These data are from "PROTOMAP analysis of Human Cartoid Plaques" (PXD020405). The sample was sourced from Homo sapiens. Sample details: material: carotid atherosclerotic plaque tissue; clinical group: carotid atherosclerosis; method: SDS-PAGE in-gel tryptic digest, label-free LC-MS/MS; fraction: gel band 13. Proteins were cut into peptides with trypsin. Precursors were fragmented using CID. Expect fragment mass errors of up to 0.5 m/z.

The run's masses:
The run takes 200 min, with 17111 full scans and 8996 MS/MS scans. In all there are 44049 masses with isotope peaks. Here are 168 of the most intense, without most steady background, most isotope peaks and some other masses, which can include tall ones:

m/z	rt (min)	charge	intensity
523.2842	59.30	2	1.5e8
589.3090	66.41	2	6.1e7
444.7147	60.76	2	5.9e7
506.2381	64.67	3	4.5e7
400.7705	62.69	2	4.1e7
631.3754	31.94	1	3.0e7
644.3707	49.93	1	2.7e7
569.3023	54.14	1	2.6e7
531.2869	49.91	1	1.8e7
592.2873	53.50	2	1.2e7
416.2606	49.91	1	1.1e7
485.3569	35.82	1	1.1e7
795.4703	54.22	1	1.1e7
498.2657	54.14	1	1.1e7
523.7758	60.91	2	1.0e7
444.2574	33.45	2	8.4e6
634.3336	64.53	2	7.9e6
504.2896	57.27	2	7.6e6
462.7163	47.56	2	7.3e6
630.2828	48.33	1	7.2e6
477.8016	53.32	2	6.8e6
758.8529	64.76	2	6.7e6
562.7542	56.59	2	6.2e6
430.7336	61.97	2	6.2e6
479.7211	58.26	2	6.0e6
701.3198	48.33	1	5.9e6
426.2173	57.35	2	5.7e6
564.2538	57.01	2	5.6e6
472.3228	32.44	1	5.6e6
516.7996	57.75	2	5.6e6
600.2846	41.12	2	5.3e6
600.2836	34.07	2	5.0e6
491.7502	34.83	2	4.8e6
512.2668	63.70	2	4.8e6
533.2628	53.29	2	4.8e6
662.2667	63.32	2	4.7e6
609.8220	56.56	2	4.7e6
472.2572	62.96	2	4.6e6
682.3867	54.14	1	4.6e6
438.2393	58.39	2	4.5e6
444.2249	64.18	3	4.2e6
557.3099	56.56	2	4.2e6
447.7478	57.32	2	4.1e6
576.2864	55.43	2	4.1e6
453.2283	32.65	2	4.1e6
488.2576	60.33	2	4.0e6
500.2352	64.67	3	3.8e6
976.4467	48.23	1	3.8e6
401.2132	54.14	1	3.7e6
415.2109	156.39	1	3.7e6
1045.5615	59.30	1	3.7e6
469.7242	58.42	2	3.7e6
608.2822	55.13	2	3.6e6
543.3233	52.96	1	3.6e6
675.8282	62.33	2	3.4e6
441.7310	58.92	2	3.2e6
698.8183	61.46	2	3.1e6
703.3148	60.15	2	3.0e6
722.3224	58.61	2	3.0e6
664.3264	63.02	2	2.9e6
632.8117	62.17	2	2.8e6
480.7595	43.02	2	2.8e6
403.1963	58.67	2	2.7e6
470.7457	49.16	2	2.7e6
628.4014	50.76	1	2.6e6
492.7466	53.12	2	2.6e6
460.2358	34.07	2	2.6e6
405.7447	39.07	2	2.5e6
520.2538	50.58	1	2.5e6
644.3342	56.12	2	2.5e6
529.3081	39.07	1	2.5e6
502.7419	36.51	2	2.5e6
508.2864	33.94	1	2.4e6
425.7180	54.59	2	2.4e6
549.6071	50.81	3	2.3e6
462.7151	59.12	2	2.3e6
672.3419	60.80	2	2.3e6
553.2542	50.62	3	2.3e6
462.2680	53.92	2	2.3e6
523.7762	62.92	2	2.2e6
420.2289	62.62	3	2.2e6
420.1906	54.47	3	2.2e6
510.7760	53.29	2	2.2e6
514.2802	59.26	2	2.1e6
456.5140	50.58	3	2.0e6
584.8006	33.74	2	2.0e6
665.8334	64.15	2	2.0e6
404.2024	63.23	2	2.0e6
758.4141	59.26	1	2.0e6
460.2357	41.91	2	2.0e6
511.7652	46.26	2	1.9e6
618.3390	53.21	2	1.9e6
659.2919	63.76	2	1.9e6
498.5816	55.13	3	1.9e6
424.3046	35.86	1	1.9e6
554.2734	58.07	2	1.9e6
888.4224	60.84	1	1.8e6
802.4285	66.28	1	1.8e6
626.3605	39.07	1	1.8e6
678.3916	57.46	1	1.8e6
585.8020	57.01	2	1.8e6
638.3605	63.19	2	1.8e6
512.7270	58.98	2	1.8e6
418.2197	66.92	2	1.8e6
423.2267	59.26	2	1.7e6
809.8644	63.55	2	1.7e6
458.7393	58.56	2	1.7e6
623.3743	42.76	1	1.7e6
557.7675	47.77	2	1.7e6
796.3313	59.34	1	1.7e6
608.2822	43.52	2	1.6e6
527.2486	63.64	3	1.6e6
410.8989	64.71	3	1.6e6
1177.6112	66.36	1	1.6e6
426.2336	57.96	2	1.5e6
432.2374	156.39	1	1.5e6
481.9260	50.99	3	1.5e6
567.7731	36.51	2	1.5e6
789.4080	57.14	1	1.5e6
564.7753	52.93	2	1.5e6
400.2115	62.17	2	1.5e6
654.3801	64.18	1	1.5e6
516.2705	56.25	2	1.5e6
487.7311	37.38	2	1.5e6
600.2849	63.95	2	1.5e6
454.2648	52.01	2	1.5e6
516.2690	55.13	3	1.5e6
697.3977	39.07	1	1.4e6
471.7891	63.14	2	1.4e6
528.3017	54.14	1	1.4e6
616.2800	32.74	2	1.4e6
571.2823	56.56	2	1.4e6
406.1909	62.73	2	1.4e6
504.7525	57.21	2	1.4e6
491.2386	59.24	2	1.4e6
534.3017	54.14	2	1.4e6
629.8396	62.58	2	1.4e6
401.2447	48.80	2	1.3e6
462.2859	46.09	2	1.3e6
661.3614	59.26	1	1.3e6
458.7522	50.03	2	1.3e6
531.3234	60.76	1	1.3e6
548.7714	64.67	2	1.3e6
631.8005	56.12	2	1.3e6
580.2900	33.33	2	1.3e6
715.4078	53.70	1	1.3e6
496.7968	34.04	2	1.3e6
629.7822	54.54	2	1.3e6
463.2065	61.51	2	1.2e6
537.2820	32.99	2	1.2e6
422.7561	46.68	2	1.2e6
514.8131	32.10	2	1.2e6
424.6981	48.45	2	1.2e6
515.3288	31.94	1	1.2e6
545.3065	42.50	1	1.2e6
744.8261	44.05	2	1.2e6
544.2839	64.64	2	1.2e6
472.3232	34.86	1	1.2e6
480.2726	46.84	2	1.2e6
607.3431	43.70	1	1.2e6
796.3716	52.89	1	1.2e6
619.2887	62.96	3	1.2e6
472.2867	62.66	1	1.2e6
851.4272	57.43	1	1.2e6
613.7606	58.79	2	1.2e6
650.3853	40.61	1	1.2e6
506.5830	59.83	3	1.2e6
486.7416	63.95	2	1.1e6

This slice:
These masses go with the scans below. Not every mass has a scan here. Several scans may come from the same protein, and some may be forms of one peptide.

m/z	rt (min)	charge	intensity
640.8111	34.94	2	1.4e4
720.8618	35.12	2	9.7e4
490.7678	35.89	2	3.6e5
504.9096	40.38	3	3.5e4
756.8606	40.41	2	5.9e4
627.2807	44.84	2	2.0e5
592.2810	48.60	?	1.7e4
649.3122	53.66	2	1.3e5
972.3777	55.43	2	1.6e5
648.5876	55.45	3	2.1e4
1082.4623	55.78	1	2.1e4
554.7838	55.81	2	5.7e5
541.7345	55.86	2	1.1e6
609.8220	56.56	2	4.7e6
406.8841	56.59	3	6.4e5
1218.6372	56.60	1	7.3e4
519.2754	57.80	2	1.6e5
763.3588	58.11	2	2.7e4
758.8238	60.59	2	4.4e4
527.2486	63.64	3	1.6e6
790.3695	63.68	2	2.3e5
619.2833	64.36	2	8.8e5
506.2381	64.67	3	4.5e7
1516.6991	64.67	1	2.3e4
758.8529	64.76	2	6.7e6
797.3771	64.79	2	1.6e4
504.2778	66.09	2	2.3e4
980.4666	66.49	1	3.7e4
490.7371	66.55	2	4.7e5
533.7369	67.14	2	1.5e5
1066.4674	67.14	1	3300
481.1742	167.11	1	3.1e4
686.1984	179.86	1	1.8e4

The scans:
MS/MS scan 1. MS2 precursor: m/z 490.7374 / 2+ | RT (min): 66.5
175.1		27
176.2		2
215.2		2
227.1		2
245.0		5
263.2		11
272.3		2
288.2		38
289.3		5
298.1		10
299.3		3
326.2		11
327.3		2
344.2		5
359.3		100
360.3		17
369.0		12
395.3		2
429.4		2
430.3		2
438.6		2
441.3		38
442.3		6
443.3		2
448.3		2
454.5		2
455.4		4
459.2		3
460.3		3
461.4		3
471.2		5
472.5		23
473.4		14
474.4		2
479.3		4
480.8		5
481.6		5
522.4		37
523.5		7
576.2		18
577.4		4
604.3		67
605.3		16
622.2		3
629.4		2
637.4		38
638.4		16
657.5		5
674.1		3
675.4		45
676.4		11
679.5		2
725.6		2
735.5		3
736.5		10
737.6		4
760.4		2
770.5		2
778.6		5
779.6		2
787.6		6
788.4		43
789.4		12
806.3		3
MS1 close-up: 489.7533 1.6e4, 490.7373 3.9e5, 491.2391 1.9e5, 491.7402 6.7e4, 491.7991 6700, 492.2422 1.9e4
Ranked matches:
1. EDVDYAIR 99%
Protein: Macrophage metalloelastase (MMP12, P39900)
Peak annotations: y1 = 175.1 | y2 = 288.2 | y3 = 359.3 | y4 = 522.4 | y5 = 637.4 | y6 = 736.5 | y6^2 = 369.0 | b3 = 344.2 | b4 = 459.2 | b2-H2O = 227.1 | b3-H2O = 326.2 | b4-H2O = 441.3 | b5-H2O = 604.3 | b6-H2O = 675.4 | b7-H2O = 788.4 | y3 isotope = 360.3 | b4-H2O isotope = 442.3 | y4 isotope = 523.5 | b5-H2O isotope = 605.3 | y5 isotope = 638.4 | b6-H2O isotope = 676.4 | y6 isotope = 737.6 | b7-H2O isotope = 789.4

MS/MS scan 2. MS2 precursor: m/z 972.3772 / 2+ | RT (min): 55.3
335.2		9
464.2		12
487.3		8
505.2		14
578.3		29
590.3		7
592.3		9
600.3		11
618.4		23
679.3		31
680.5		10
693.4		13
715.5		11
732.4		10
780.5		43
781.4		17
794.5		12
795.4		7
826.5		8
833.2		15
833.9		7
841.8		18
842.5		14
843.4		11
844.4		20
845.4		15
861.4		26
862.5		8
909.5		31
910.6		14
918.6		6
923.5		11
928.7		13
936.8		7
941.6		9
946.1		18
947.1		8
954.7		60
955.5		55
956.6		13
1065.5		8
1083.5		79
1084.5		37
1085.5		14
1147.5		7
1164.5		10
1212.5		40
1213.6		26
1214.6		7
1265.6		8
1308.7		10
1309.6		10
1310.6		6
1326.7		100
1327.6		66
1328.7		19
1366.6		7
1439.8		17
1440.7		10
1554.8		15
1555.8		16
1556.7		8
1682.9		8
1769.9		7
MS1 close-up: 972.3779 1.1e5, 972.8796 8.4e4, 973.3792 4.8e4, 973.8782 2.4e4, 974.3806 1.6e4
Ranked matches:
1. TC(cam)QDINEC(pam)ETTNEC(cam)R 90%
Protein: EGF-containing fibulin-like extracellular matrix protein 1 (EFEMP1, Q12805)
Peak annotations: y2 = 335.2 | y3 = 464.2 | y4 = 578.3 | y5 = 679.3 | y6 = 780.5 | y7 = 909.5 | y8 = 1083.5 | y9 = 1212.5 | y10 = 1326.7 | y11 = 1439.8 | y12 = 1554.8 | y13 = 1682.9 | b4 = 505.2 | b5 = 618.4 | b6 = 732.4 | b7 = 861.4 | b9 = 1164.5 | b10 = 1265.6 | b11 = 1366.6 | b14 = 1769.9 | y8-H2O = 1065.5 | y10-H2O = 1308.7 | y10-NH3 = 1309.6 | y13-H2O^2 = 833.2 | b4-H2O = 487.3 | b5-H2O = 600.3 | b6-NH3 = 715.5 | b7-NH3 = 844.4 | b9-NH3 = 1147.5 | a5 = 590.3 | y5 isotope = 680.5 | y6 isotope = 781.4 | b7 isotope = 862.5 | y7 isotope = 910.6 | y8 isotope = 1084.5 | y9 isotope = 1213.6 | y10-NH3 isotope = 1310.6 | y10 isotope = 1327.6 | y11 isotope = 1440.7 | y12 isotope = 1555.8

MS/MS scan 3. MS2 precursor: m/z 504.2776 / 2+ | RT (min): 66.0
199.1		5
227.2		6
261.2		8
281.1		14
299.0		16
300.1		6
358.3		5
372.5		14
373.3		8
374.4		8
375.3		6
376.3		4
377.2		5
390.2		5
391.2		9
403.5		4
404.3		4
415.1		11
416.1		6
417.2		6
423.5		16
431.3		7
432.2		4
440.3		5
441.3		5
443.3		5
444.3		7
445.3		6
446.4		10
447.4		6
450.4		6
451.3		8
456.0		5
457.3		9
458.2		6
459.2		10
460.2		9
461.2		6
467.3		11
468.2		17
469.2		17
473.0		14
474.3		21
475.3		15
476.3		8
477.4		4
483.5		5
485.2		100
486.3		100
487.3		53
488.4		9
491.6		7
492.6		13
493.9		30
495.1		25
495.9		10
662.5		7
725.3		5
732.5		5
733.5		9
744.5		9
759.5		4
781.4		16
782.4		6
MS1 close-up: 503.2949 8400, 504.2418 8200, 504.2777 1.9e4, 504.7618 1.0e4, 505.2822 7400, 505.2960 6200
Ranked matches:
1. IIFSRDEK 80%
Peak annotations: y3 = 391.2 | y6 = 781.4 | b2 = 227.2 | b3 = 374.4 | b6 = 732.5 | b4-H2O = 443.3 | a2 = 199.1 | y6 isotope = 782.4

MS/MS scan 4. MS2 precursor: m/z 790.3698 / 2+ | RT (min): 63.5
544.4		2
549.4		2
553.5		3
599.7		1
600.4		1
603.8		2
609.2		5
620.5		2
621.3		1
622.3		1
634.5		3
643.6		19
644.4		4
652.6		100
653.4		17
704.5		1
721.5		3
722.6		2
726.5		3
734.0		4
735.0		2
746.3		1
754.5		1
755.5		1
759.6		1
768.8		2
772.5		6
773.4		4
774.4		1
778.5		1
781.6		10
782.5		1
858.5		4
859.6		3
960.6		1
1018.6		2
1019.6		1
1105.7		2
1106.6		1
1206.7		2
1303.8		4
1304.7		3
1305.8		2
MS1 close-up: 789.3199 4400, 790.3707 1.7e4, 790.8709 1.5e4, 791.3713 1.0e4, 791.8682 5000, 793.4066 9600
Ranked matches:
1. LYPTSC(cam)HTAC(cam)TLR 99%
Protein: Lactadherin (MFGE8, Q08431)
Peak annotations: y4 = 549.4 | y5 = 620.5 | y6 = 721.5 | y7 = 858.5 | y8 = 1018.6 | y9^2 = 553.5 | y11 = 1303.8 | y11^2 = 652.6 | y12^2 = 734.0 | b7 = 859.6 | b8 = 960.6 | y11-H2O^2 = 643.6 | p-H2O^2 = 781.6 | y8 isotope = 1019.6 | y11 isotope = 1304.7

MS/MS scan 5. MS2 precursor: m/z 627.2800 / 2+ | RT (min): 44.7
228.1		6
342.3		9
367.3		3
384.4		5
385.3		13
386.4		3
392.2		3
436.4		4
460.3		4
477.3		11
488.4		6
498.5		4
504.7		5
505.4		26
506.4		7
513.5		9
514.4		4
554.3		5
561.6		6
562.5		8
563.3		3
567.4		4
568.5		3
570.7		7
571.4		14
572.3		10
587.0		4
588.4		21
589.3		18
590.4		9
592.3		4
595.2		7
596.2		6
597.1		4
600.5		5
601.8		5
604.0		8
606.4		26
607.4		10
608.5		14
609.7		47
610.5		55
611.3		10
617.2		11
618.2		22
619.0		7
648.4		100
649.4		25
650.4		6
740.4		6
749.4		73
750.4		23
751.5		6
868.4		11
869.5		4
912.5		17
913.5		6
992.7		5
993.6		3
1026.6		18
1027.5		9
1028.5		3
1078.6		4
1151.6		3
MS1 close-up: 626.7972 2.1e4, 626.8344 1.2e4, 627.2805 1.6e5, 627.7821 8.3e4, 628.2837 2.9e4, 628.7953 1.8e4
Ranked matches:
1. INNYTPDM(ox)NR 99%
Protein: Macrophage metalloelastase (MMP12, P39900)
Peak annotations: y3 = 436.4 | y5 = 648.4 | y6 = 749.4 | y7 = 912.5 | y8 = 1026.6 | b2 = 228.1 | b3 = 342.3 | b4 = 505.4 | b5 = 606.4 | b4-NH3 = 488.4 | b5-H2O = 588.4 | a4 = 477.3 | b4 isotope = 506.4 | b5 isotope = 607.4 | y5 isotope = 649.4 | y6 isotope = 750.4 | y7 isotope = 913.5 | y8 isotope = 1027.5

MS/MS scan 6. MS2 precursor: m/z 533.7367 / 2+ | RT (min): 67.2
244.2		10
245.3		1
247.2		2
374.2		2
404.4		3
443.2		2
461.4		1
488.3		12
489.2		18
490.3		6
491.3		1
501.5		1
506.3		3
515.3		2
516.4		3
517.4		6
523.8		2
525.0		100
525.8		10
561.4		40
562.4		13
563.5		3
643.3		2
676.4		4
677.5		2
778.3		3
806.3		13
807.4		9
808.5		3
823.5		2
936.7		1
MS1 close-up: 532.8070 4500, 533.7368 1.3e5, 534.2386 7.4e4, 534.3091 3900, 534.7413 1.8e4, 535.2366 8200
Ranked matches:
1. QMMDPGYPK 99%
Protein: Macrophage metalloelastase (MMP12, P39900)
Peak annotations: y2 = 244.2 | y5 = 561.4 | y6 = 676.4 | y7 = 807.4 | y7^2 = 404.4 | b4 = 506.3 | b7 = 823.5 | b3-NH3 = 374.2 | b4-H2O = 488.3 | b4-NH3 = 489.2 | b6-NH3 = 643.3 | b7-NH3 = 806.3 | p-H2O^2 = 525.0 | b4-NH3 isotope = 490.3 | y5 isotope = 562.4 | y6 isotope = 677.5 | y7 isotope = 808.5

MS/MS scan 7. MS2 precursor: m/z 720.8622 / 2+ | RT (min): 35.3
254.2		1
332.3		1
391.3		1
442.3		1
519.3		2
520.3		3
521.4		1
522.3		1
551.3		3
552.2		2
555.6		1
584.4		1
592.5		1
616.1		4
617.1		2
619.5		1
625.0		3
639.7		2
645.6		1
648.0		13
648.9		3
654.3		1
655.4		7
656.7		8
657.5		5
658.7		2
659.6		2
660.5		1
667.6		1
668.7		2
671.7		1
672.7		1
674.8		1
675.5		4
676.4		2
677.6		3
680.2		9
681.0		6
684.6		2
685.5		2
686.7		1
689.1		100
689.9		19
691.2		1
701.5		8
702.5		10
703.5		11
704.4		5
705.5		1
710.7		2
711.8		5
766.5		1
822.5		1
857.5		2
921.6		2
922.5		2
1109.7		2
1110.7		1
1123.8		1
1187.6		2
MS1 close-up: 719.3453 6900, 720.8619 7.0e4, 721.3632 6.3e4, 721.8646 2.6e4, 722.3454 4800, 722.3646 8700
Ranked matches:
1. PRHQGVM(ox)VGMGQK 90%
Protein: Actin, cytoplasmic 2 (ACTG1, P63261) (or a close relative)
Peak annotations: y5 = 520.3 | y9 = 922.5 | b4 = 519.3 | b6 = 675.5 | b12^2 = 648.0 | p-H2O^2 = 711.8 | y5 isotope = 521.4 | b6 isotope = 676.4

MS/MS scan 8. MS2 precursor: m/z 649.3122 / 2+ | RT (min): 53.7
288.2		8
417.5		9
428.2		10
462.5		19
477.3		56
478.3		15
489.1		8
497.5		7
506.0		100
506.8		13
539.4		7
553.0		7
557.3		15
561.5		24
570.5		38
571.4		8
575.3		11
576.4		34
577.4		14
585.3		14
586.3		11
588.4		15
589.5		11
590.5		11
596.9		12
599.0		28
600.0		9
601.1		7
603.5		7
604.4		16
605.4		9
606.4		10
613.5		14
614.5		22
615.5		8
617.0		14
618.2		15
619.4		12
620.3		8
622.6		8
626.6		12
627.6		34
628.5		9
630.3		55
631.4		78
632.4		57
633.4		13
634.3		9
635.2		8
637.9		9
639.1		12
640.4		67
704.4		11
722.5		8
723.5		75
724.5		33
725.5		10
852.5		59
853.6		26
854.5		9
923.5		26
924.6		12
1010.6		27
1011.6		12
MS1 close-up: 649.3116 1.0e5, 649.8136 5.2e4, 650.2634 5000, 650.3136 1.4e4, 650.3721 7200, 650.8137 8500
Ranked matches:
1. TGESAEFVC(pam)KR 70%
Protein: Complement factor H-related protein 1 (CFHR1, Q03591), if the peptide is right
Peak annotations: y3 = 477.3 | y4 = 576.4 | y5 = 723.5 | y6 = 852.5 | y7 = 923.5 | y7^2 = 462.5 | y8 = 1010.6 | y8^2 = 506.0 | y9^2 = 570.5 | y10^2 = 599.0 | b3 = 288.2 | b6 = 575.3 | b7 = 722.5 | b5-H2O = 428.2 | b6-H2O = 557.3 | b7-H2O = 704.4 | p-H2O^2 = 640.4 | y3 isotope = 478.3 | y4 isotope = 577.4 | y5 isotope = 724.5 | y6 isotope = 853.6 | y7 isotope = 924.6 | y8 isotope = 1011.6

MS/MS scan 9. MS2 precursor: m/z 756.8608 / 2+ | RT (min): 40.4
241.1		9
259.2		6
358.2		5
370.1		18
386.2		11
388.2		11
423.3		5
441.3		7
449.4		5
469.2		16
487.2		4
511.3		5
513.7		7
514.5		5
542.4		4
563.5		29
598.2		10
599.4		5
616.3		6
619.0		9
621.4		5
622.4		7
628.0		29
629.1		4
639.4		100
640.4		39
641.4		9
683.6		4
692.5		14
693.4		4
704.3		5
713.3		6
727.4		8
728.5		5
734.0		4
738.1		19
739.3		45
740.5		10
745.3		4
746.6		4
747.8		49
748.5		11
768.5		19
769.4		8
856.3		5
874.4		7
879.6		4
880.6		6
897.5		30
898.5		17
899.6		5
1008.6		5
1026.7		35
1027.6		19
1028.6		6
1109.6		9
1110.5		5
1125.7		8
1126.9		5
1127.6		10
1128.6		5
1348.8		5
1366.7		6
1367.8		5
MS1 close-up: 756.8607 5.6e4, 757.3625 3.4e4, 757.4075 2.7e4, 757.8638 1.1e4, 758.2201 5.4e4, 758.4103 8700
Ranked matches:
1. EEEVEEEPRPAAK 99%
Protein: Band 4.1-like protein 2 (EPB41L2, O43491)
Peak annotations: y4 = 386.2 | y5 = 542.4 | y6 = 639.4 | y7 = 768.5 | y8 = 897.5 | y8^2 = 449.4 | y9 = 1026.7 | y9^2 = 513.7 | y10 = 1125.7 | y10^2 = 563.5 | y11^2 = 628.0 | y12^2 = 692.5 | b2 = 259.2 | b3 = 388.2 | b4 = 487.2 | b5 = 616.3 | b6 = 745.3 | b7 = 874.4 | b9 = 1127.6 | y6-H2O = 621.4 | y6-NH3 = 622.4 | y8-H2O = 879.6 | y9-H2O = 1008.6 | y11-H2O^2 = 619.0 | b2-H2O = 241.1 | b3-H2O = 370.1 | b4-H2O = 469.2 | b5-H2O = 598.2 | b6-H2O = 727.4 | b7-H2O = 856.3 | b9-H2O = 1109.6 | b12-H2O = 1348.8 | p-H2O^2 = 747.8 | b5-H2O isotope = 599.4 | y6 isotope = 640.4 | y7 isotope = 769.4 | y8 isotope = 898.5 | y9 isotope = 1027.6 | y10 isotope = 1126.9 | b9 isotope = 1128.6

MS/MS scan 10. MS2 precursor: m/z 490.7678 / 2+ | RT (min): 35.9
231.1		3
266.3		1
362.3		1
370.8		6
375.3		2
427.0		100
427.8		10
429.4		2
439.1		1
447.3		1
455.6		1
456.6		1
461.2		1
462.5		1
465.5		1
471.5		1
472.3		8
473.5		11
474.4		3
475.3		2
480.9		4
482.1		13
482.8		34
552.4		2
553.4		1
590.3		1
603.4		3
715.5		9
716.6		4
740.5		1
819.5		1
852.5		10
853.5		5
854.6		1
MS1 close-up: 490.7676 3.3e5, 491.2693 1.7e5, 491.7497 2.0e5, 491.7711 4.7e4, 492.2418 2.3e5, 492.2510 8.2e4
Ranked matches:
1. KHYITYR 90%
Protein: Macrophage metalloelastase (MMP12, P39900)
Peak annotations: y4 = 552.4 | y5 = 715.5 | y6 = 852.5 | y6^2 = 427.0 | p-H2O^2 = 482.1 | y5 isotope = 716.6 | y6 isotope = 853.5

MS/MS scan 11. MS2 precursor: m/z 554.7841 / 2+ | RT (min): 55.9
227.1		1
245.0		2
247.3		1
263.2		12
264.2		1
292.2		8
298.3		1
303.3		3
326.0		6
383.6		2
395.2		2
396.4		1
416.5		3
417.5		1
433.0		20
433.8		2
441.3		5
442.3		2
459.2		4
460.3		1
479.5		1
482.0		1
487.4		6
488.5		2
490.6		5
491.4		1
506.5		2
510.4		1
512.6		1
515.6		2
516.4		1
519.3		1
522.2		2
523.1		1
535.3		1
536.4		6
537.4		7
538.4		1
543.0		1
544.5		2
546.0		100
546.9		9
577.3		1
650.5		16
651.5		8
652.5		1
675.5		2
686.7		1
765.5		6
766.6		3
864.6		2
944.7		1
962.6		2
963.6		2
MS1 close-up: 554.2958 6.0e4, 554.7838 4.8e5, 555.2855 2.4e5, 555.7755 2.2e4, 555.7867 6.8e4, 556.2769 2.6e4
Against scan 1, this peptide measures about 128.09 Da heavier. Recurring here: scan 1's b4. Shifted by that mass: that scan's y1 to 303.3 (y2 here), y2 to 416.5 (y3 here), y3 to 487.4 (y4 here), y4 to 650.5 (y5 here), y5 to 765.5 (y6 here).
Ranked matches:
1. EDVDYAIRK 99%
Protein: Macrophage metalloelastase (MMP12, P39900)
Peak annotations: y2 = 303.3 | y3 = 416.5 | y4 = 487.4 | y5 = 650.5 | y5^2 = 326.0 | y6 = 765.5 | y7 = 864.6 | y7^2 = 433.0 | y8^2 = 490.6 | b4 = 459.2 | b4-H2O = 441.3 | p-H2O^2 = 546.0 | y3 isotope = 417.5 | b4-H2O isotope = 442.3 | b4 isotope = 460.3 | y4 isotope = 488.5 | y5 isotope = 651.5 | y6 isotope = 766.6

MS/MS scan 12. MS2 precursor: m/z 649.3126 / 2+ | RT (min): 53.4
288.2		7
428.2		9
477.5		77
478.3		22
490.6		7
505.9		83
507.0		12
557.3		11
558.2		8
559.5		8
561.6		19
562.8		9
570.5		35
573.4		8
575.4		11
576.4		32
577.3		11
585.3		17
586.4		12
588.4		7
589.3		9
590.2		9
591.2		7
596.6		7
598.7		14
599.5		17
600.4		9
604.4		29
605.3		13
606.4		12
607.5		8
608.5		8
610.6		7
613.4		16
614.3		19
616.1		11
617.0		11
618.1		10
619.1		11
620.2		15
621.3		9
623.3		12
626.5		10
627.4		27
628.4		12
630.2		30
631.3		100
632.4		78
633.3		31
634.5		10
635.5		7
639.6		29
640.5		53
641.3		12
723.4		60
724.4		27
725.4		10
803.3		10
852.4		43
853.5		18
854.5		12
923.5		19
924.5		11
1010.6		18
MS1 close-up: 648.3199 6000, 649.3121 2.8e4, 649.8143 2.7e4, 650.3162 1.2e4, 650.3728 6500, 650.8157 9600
Ranked matches:
1. TGESAEFVC(pam)KR 70%
Protein: Complement factor H-related protein 1 (CFHR1, Q03591), if the peptide is right
Peak annotations: y4 = 576.4 | y5 = 723.4 | y6 = 852.4 | y7 = 923.5 | y8 = 1010.6 | y8^2 = 505.9 | y9^2 = 570.5 | b3 = 288.2 | b6 = 575.4 | b5-H2O = 428.2 | b6-H2O = 557.3 | p-H2O^2 = 640.5 | y4 isotope = 577.3 | y5 isotope = 724.4 | y6 isotope = 853.5 | y7 isotope = 924.5

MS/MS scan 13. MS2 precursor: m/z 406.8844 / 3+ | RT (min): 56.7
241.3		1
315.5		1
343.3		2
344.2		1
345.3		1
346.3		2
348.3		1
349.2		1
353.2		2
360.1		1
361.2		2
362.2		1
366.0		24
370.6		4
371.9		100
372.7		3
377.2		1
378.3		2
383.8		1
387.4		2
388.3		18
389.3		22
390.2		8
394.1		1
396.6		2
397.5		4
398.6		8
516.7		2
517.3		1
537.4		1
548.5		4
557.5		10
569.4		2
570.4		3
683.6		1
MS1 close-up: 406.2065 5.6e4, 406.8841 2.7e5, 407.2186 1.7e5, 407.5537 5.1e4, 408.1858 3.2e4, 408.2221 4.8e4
Ranked matches:
1. LAQGEYIAPEK 85%
Protein: Long-chain-fatty-acid--CoA ligase 1 (ACSL1, P33121) (or a close relative)
Peak annotations: y5 = 557.5 | b7^2 = 388.3 | b4-NH3 = 353.2

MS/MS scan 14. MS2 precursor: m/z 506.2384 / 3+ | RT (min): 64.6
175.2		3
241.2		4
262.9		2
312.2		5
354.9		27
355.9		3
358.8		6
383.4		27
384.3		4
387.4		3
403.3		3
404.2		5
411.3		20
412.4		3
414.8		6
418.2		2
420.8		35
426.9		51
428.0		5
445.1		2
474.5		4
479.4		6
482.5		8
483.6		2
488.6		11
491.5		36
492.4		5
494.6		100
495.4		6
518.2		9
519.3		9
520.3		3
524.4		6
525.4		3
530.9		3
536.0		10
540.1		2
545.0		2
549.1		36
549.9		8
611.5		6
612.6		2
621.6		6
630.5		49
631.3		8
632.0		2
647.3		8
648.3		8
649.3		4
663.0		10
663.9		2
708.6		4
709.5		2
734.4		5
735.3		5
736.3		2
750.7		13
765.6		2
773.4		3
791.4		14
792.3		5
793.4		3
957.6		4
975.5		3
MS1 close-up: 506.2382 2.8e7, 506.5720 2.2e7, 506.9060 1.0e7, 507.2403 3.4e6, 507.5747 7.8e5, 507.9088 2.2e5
Ranked matches:
1. QEYDESGPSIVHR 99%
Protein: Actin, cytoplasmic 2 (ACTG1, P63261) (or a close relative)
Peak annotations: y1 = 175.2 | y2 = 312.2 | y3 = 411.3 | y6^2 = 354.9 | y7^2 = 383.4 | y8^2 = 426.9 | y9^2 = 491.5 | y10^2 = 549.1 | y11^2 = 630.5 | y11^3 = 420.8 | b4 = 536.0 | y9-H2O^2 = 482.5 | b4-H2O = 518.2 | b4-NH3 = 519.3 | b5-NH3 = 648.3 | b12-H2O^2 = 663.0 | b9-H2O^2 or b9-NH3^2 = 488.6 | y3 isotope = 412.4 | b4-NH3 isotope = 520.3 | b5-NH3 isotope = 649.3

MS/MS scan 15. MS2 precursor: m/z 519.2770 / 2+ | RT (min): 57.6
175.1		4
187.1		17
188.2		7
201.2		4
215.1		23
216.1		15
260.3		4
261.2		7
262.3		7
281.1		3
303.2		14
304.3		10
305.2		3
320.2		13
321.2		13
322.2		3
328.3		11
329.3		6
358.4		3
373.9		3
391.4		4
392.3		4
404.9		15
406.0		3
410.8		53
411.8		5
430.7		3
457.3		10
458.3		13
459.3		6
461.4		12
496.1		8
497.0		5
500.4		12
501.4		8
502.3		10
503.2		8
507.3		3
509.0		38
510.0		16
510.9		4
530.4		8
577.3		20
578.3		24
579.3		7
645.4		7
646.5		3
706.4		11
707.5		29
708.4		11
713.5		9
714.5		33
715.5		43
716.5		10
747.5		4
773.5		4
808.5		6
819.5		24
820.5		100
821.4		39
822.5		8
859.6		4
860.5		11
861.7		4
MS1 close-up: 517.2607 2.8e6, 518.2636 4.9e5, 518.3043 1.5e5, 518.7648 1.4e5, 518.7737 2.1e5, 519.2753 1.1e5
Ranked matches:
1. DLYDAGVKR via the M+1 peak 85%
Protein: Annexin A2 (ANXA2, P07355) (or a close relative)
Peak annotations: y1 = 175.1 | y2 = 303.2 | y5 = 530.4 | y6 = 645.4 | y7 = 808.5 | y7^2 = 404.9 | y8^2 = 461.4 | b4 = 507.3 | b5 = 578.3 | a2 = 201.2 | b5 isotope = 579.3 | y6 isotope = 646.5

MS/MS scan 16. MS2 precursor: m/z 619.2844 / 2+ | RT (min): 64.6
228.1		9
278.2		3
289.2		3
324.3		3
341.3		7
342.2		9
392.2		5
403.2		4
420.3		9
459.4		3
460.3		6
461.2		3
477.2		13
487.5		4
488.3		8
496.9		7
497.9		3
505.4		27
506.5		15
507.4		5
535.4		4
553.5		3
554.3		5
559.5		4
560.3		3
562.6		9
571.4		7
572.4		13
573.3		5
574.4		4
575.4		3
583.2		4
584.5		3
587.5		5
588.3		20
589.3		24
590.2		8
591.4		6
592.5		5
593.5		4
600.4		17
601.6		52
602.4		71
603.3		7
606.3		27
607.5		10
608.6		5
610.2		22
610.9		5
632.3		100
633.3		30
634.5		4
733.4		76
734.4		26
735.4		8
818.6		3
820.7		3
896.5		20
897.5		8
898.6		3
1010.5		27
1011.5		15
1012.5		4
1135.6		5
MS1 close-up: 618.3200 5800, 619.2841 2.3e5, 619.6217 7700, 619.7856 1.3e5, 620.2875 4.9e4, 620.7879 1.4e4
Against scan 5, this peptide measures about 15.99 Da lighter. The peaks in common include that scan's b2, b3, b4 and b5. Shifted by that mass: scan 5's y3 to 420.3, y5 to 632.3, y6 to 733.4, y7 to 896.5, y8 to 1010.5.
Ranked matches:
1. INNYTPDMNR 99%
Protein: Macrophage metalloelastase (MMP12, P39900)
Peak annotations: y2 = 289.2 | y3 = 420.3 | y4 = 535.4 | y5 = 632.3 | y6 = 733.4 | y7 = 896.5 | y8 = 1010.5 | b2 = 228.1 | b3 = 342.2 | b4 = 505.4 | b5 = 606.3 | y3-NH3 = 403.2 | b3-H2O = 324.3 | b4-NH3 = 488.3 | b5-H2O = 588.3 | b5-NH3 = 589.3 | a4 = 477.2 | p-H2O^2 = 610.2 | b5-NH3 isotope = 590.2 | y5 isotope = 633.3 | y6 isotope = 734.4 | y7 isotope = 897.5 | y8 isotope = 1011.5

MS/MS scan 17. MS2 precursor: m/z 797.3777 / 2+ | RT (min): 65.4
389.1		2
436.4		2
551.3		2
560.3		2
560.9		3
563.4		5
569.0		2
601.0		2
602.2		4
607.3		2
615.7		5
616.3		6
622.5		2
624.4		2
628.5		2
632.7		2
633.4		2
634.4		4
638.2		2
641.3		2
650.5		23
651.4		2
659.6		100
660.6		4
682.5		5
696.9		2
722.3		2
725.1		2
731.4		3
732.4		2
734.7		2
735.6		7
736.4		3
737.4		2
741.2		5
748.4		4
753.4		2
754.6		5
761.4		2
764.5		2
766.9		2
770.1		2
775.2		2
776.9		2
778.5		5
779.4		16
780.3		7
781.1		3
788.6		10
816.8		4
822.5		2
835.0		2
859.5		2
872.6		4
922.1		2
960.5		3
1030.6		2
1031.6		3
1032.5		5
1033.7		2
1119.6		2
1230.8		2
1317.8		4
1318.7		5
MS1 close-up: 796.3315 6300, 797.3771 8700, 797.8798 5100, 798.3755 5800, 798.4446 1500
Against scan 4, the neutral mass is about 14.02 Da heavier. Recurring here: that scan's b7 and b8. Moved by the same mass: that scan's y4 to 563.4, y5 to 634.4, y6 to 735.6, y7 to 872.6, y8 to 1032.5.
Ranked matches:
1. LYPTSC(cam)HTAC(pam)TLR 90%
Protein: Lactadherin (MFGE8, Q08431)
Peak annotations: y4 = 563.4 | y5 = 634.4 | y6 = 735.6 | y7 = 872.6 | y8 = 1032.5 | y9 = 1119.6 | y9^2 = 560.3 | y11 = 1317.8 | y11^2 = 659.6 | b6 = 722.3 | b7 = 859.5 | b8 = 960.5 | b9 = 1031.6 | y5-H2O = 616.3 | y11-H2O^2 = 650.5 | p-H2O^2 = 788.6 | y6 isotope = 736.4 | y8 isotope = 1033.7

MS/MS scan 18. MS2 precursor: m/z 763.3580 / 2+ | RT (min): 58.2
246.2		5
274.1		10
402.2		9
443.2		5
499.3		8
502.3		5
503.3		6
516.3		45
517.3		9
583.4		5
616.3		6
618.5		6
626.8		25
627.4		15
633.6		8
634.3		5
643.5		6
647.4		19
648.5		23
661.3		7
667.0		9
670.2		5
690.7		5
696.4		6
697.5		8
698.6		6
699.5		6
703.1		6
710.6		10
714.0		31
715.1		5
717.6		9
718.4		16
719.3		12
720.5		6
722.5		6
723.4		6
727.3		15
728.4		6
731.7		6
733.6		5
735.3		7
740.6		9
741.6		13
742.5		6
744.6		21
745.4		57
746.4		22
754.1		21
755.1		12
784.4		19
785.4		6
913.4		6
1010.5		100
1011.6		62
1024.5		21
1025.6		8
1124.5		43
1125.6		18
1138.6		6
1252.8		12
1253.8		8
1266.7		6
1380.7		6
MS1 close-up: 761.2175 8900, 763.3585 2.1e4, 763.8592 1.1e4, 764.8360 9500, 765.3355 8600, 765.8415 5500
Ranked matches:
1. IC(cam)KNPESNYC(cam)LK 99%
Protein: Alcohol dehydrogenase 1A (ADH1A, P07327) (or a close relative)
Peak annotations: y4 = 583.4 | y5 = 697.5 | y6 = 784.4 | y7 = 913.4 | y8 = 1010.5 | y9 = 1124.5 | y10 = 1252.8 | y10^2 = 626.8 | b2 = 274.1 | b3 = 402.2 | b4 = 516.3 | b10 = 1266.7 | b4-NH3 = 499.3 | a2 = 246.2 | p-H2O^2 = 754.1 | b4 isotope = 517.3 | y6 isotope = 785.4 | y8 isotope = 1011.6 | y9 isotope = 1125.6 | y10 isotope = 1253.8

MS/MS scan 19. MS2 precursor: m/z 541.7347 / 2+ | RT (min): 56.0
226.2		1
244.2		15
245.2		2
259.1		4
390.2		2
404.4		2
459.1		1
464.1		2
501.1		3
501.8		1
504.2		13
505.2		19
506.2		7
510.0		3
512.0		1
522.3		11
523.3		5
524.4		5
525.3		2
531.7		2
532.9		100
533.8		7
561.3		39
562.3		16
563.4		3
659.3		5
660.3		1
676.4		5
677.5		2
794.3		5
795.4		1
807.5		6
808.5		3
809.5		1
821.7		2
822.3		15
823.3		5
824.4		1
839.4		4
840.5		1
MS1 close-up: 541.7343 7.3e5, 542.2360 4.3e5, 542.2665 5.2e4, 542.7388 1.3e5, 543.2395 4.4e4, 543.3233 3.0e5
Compared with scan 6, this peptide measures about 16.00 Da heavier. Recurring here: scan 6's y2, y5, y7 and y7^2. Moved by the same mass: that scan's b4 to 522.3, b7 to 839.4.
Ranked matches:
1. QM(ox)MDPGYPK 90%
2. QMM(ox)DPGYPK 10%
These differ only in where the modification sits.
Protein: Macrophage metalloelastase (MMP12, P39900)
Peak annotations for the leading candidate: y2 = 244.2 | y5 = 561.3 | y7 = 807.5 | y7^2 = 404.4 | b4 = 522.3 | b7 = 839.4 | b2-NH3 = 259.1 | b4-H2O = 504.2 | b4-NH3 = 505.2 | b7-NH3 = 822.3 | p-H2O^2 = 532.9 | b4-NH3 isotope = 506.2 | b4 isotope = 523.3 | y5 isotope = 562.3 | y7 isotope = 808.5 | b7-NH3 isotope = 823.3 | b7 isotope = 840.5

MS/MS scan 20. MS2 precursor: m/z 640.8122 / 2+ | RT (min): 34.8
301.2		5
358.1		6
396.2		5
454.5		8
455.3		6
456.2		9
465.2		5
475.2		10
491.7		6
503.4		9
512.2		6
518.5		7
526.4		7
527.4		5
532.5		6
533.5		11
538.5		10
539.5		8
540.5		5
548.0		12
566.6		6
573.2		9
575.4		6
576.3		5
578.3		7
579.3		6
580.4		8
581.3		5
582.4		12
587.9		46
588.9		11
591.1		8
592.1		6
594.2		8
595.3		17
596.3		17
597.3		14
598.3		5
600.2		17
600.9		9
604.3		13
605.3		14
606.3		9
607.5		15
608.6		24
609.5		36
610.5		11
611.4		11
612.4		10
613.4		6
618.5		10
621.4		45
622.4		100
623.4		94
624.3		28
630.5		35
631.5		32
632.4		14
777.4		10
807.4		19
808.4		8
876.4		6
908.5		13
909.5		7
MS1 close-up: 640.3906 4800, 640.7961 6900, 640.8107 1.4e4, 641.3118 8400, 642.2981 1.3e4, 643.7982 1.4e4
Ranked matches: no peptide assigned

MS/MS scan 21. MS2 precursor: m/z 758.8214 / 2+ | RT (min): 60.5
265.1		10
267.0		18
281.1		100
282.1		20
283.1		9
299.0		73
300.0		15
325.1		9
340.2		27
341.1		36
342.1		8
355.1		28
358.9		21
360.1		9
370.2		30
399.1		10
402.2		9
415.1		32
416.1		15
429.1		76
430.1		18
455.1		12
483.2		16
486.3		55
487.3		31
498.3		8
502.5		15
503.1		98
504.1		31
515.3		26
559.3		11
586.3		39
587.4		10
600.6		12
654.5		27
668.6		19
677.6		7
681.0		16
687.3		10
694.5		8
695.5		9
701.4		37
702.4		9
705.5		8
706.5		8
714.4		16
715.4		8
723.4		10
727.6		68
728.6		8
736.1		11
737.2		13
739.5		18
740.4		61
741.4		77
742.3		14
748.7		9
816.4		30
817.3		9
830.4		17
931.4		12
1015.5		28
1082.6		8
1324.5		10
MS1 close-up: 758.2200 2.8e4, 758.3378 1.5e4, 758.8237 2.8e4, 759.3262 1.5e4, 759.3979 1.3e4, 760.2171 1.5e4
Ranked matches:
1. (fo)-GAC(cam)GQGQEDPNSLR 85%
Protein: Serine protease HTRA1 (HTRA1, Q92743)
Peak annotations: y5 = 586.3 | y6 = 701.4 | y7 = 830.4 | y9 = 1015.5 | y12^2 = 681.0 | b5 = 502.5 | b6 = 559.3 | b7 = 687.3 | b8 = 816.4 | b9 = 931.4 | b3-H2O = 299.0 | b13-H2O = 1324.5 | y5 isotope = 587.4 | y6 isotope = 702.4 | b8 isotope = 817.3

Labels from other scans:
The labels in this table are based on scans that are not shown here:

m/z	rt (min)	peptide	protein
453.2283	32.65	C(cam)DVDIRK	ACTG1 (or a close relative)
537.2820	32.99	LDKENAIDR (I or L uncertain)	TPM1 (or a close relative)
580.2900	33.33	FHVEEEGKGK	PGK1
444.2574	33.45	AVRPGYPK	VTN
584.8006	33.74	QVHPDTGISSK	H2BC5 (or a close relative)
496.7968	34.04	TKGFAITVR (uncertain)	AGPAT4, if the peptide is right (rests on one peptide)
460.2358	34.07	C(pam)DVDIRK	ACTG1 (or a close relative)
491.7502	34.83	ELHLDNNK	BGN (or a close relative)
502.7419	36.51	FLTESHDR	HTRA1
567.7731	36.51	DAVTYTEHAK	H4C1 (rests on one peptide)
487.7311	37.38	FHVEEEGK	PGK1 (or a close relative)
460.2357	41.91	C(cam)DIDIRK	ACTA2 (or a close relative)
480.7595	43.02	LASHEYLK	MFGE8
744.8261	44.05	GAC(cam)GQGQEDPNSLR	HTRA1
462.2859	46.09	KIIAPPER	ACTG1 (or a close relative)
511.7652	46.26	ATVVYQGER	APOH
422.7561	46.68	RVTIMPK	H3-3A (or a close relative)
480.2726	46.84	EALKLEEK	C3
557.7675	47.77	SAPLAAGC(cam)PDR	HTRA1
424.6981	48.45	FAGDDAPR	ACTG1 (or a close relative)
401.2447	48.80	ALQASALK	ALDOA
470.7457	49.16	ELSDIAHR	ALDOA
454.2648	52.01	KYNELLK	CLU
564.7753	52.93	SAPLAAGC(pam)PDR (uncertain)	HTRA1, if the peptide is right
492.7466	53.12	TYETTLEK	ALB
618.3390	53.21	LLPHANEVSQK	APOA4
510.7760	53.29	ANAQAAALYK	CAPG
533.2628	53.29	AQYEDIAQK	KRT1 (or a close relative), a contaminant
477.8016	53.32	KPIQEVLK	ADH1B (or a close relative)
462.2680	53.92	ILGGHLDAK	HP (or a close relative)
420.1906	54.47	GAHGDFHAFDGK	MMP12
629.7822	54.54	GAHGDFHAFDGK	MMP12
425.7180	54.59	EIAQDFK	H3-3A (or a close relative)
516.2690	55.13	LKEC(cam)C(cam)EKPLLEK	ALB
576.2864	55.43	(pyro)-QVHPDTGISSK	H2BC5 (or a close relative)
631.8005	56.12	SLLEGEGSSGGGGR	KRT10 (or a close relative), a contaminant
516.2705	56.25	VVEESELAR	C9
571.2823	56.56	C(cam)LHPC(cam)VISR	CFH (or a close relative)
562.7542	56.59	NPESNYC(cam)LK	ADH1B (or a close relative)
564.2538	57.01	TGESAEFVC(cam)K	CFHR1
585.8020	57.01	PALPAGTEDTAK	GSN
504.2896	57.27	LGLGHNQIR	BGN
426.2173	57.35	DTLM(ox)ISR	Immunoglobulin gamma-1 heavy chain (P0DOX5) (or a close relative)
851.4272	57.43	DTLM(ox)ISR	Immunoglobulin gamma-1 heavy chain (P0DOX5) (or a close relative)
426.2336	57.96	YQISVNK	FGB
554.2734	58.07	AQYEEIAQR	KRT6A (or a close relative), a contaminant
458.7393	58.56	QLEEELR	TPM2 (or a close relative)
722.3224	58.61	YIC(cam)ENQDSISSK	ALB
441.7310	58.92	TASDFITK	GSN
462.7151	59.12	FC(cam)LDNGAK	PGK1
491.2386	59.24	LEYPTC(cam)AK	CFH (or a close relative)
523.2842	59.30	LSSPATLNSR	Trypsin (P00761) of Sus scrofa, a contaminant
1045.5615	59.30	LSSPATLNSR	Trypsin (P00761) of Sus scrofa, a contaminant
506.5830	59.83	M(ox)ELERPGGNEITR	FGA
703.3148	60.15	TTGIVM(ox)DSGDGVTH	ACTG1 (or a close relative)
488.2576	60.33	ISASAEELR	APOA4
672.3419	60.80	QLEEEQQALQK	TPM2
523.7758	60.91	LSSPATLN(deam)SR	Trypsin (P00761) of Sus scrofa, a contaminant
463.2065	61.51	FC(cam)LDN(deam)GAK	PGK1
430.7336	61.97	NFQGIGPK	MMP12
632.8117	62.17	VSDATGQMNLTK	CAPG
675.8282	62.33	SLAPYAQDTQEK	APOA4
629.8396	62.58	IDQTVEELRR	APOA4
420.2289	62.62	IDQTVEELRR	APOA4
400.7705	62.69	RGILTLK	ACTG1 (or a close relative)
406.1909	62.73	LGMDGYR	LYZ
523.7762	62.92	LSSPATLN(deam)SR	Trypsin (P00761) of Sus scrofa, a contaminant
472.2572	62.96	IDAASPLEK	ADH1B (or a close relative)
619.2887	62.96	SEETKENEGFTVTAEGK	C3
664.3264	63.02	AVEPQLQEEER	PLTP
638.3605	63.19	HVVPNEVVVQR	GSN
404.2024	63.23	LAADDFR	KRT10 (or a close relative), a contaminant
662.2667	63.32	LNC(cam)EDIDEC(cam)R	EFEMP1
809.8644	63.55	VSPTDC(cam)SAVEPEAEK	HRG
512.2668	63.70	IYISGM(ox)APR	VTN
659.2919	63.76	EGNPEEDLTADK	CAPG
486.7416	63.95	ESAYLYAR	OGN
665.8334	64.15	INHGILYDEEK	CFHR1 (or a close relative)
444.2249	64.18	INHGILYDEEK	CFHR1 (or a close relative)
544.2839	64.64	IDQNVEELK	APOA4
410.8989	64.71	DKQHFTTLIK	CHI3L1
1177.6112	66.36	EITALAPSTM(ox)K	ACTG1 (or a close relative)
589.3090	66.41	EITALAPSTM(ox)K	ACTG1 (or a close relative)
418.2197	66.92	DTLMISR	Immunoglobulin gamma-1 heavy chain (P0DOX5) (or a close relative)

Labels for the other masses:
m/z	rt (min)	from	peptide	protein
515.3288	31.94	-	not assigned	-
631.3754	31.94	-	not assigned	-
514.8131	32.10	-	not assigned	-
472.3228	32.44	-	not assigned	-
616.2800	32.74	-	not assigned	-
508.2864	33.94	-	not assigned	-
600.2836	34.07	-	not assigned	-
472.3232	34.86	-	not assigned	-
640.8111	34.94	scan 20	not assigned	-
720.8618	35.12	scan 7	PRHQGVM(ox)VGMGQK	ACTG1 (or a close relative)
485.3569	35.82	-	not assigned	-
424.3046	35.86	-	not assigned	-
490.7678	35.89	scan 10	KHYITYR	MMP12
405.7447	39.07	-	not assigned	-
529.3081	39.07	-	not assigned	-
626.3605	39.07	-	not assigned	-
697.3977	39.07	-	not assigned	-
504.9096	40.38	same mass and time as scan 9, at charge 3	EEEVEEEPRPAAK	EPB41L2
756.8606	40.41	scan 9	EEEVEEEPRPAAK	EPB41L2
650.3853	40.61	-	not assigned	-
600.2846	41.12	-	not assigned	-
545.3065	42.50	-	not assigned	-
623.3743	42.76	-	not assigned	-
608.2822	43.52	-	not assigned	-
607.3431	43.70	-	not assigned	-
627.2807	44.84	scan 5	INNYTPDM(ox)NR	MMP12
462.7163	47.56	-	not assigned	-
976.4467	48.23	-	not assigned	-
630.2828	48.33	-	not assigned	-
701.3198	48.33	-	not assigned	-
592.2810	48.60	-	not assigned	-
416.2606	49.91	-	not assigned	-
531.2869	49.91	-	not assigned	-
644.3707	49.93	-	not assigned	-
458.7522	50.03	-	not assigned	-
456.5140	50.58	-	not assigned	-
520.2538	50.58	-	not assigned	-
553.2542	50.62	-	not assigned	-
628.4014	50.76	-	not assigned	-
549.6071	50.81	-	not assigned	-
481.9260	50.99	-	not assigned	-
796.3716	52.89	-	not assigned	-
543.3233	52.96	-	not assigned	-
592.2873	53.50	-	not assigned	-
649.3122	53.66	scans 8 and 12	TGESAEFVC(pam)KR (uncertain)	CFHR1, if the peptide is right
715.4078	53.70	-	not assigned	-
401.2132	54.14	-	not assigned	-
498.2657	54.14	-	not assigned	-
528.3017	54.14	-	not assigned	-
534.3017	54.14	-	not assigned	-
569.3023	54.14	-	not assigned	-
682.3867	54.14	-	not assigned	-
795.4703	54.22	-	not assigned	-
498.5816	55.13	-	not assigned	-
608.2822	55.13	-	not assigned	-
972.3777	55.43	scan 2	TC(cam)QDINEC(pam)ETTNEC(cam)R	EFEMP1
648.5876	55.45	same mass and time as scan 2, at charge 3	TC(cam)QDINEC(pam)ETTNEC(cam)R	EFEMP1
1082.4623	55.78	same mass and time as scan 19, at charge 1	QM(ox)MDPGYPK (site uncertain)	MMP12
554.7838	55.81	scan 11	EDVDYAIRK	MMP12
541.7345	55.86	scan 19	QM(ox)MDPGYPK (site uncertain)	MMP12
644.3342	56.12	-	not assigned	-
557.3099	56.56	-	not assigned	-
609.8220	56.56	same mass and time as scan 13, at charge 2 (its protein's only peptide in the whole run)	LAQGEYIAPEK	ACSL1 (or a close relative) (rests on one peptide)
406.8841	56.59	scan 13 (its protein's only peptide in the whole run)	LAQGEYIAPEK	ACSL1 (or a close relative) (rests on one peptide)
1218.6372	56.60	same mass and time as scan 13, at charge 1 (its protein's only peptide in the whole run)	LAQGEYIAPEK	ACSL1 (or a close relative) (rests on one peptide)
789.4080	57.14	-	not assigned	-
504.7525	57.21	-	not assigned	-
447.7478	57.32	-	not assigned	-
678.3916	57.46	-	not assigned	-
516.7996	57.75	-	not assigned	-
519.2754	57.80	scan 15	DLYDAGVKR via the M+1 peak	ANXA2 (or a close relative)
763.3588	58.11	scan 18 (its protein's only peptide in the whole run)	IC(cam)KNPESNYC(cam)LK	ADH1A (or a close relative) (rests on one peptide)
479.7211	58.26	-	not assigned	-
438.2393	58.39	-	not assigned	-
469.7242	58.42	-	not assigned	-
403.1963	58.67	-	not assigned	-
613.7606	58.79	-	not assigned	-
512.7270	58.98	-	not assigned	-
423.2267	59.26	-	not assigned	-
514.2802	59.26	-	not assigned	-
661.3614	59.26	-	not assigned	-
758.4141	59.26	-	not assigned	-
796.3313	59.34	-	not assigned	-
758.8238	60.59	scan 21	(fo)-GAC(cam)GQGQEDPNSLR	HTRA1
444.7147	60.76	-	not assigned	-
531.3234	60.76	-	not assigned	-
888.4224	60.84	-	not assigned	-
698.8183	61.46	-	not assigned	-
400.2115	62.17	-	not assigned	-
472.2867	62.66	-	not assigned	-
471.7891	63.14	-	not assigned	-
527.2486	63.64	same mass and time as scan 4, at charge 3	LYPTSC(cam)HTAC(cam)TLR	MFGE8
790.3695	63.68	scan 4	LYPTSC(cam)HTAC(cam)TLR	MFGE8
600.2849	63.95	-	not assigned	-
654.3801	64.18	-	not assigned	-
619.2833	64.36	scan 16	INNYTPDMNR	MMP12
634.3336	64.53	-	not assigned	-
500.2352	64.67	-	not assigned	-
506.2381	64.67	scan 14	QEYDESGPSIVHR	ACTG1 (or a close relative)
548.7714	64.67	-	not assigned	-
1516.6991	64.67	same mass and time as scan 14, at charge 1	QEYDESGPSIVHR	ACTG1 (or a close relative)
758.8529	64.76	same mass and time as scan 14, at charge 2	QEYDESGPSIVHR	ACTG1 (or a close relative)
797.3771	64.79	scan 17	LYPTSC(cam)HTAC(pam)TLR	MFGE8
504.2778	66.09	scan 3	IIFSRDEK (uncertain)	-
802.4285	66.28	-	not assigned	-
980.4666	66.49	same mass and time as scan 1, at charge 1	EDVDYAIR	MMP12
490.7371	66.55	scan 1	EDVDYAIR	MMP12
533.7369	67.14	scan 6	QMMDPGYPK	MMP12
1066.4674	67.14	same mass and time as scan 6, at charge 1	QMMDPGYPK	MMP12
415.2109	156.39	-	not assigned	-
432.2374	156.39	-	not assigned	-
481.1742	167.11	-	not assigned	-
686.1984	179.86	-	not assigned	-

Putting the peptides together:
- Scans 1, 5, 6, 10, 11, 16 and 19: 5 peptides of Macrophage metalloelastase (MMP12, P39900). These scans cover residues 111-136 and 408-416 of its 470 residues.
- Scans 7 and 14: 2 peptides of Actin, cytoplasmic 2 (ACTG1, P63261). These scans cover residues 38-50 and 360-372 of its 375 residues. Each could also come from a close relative.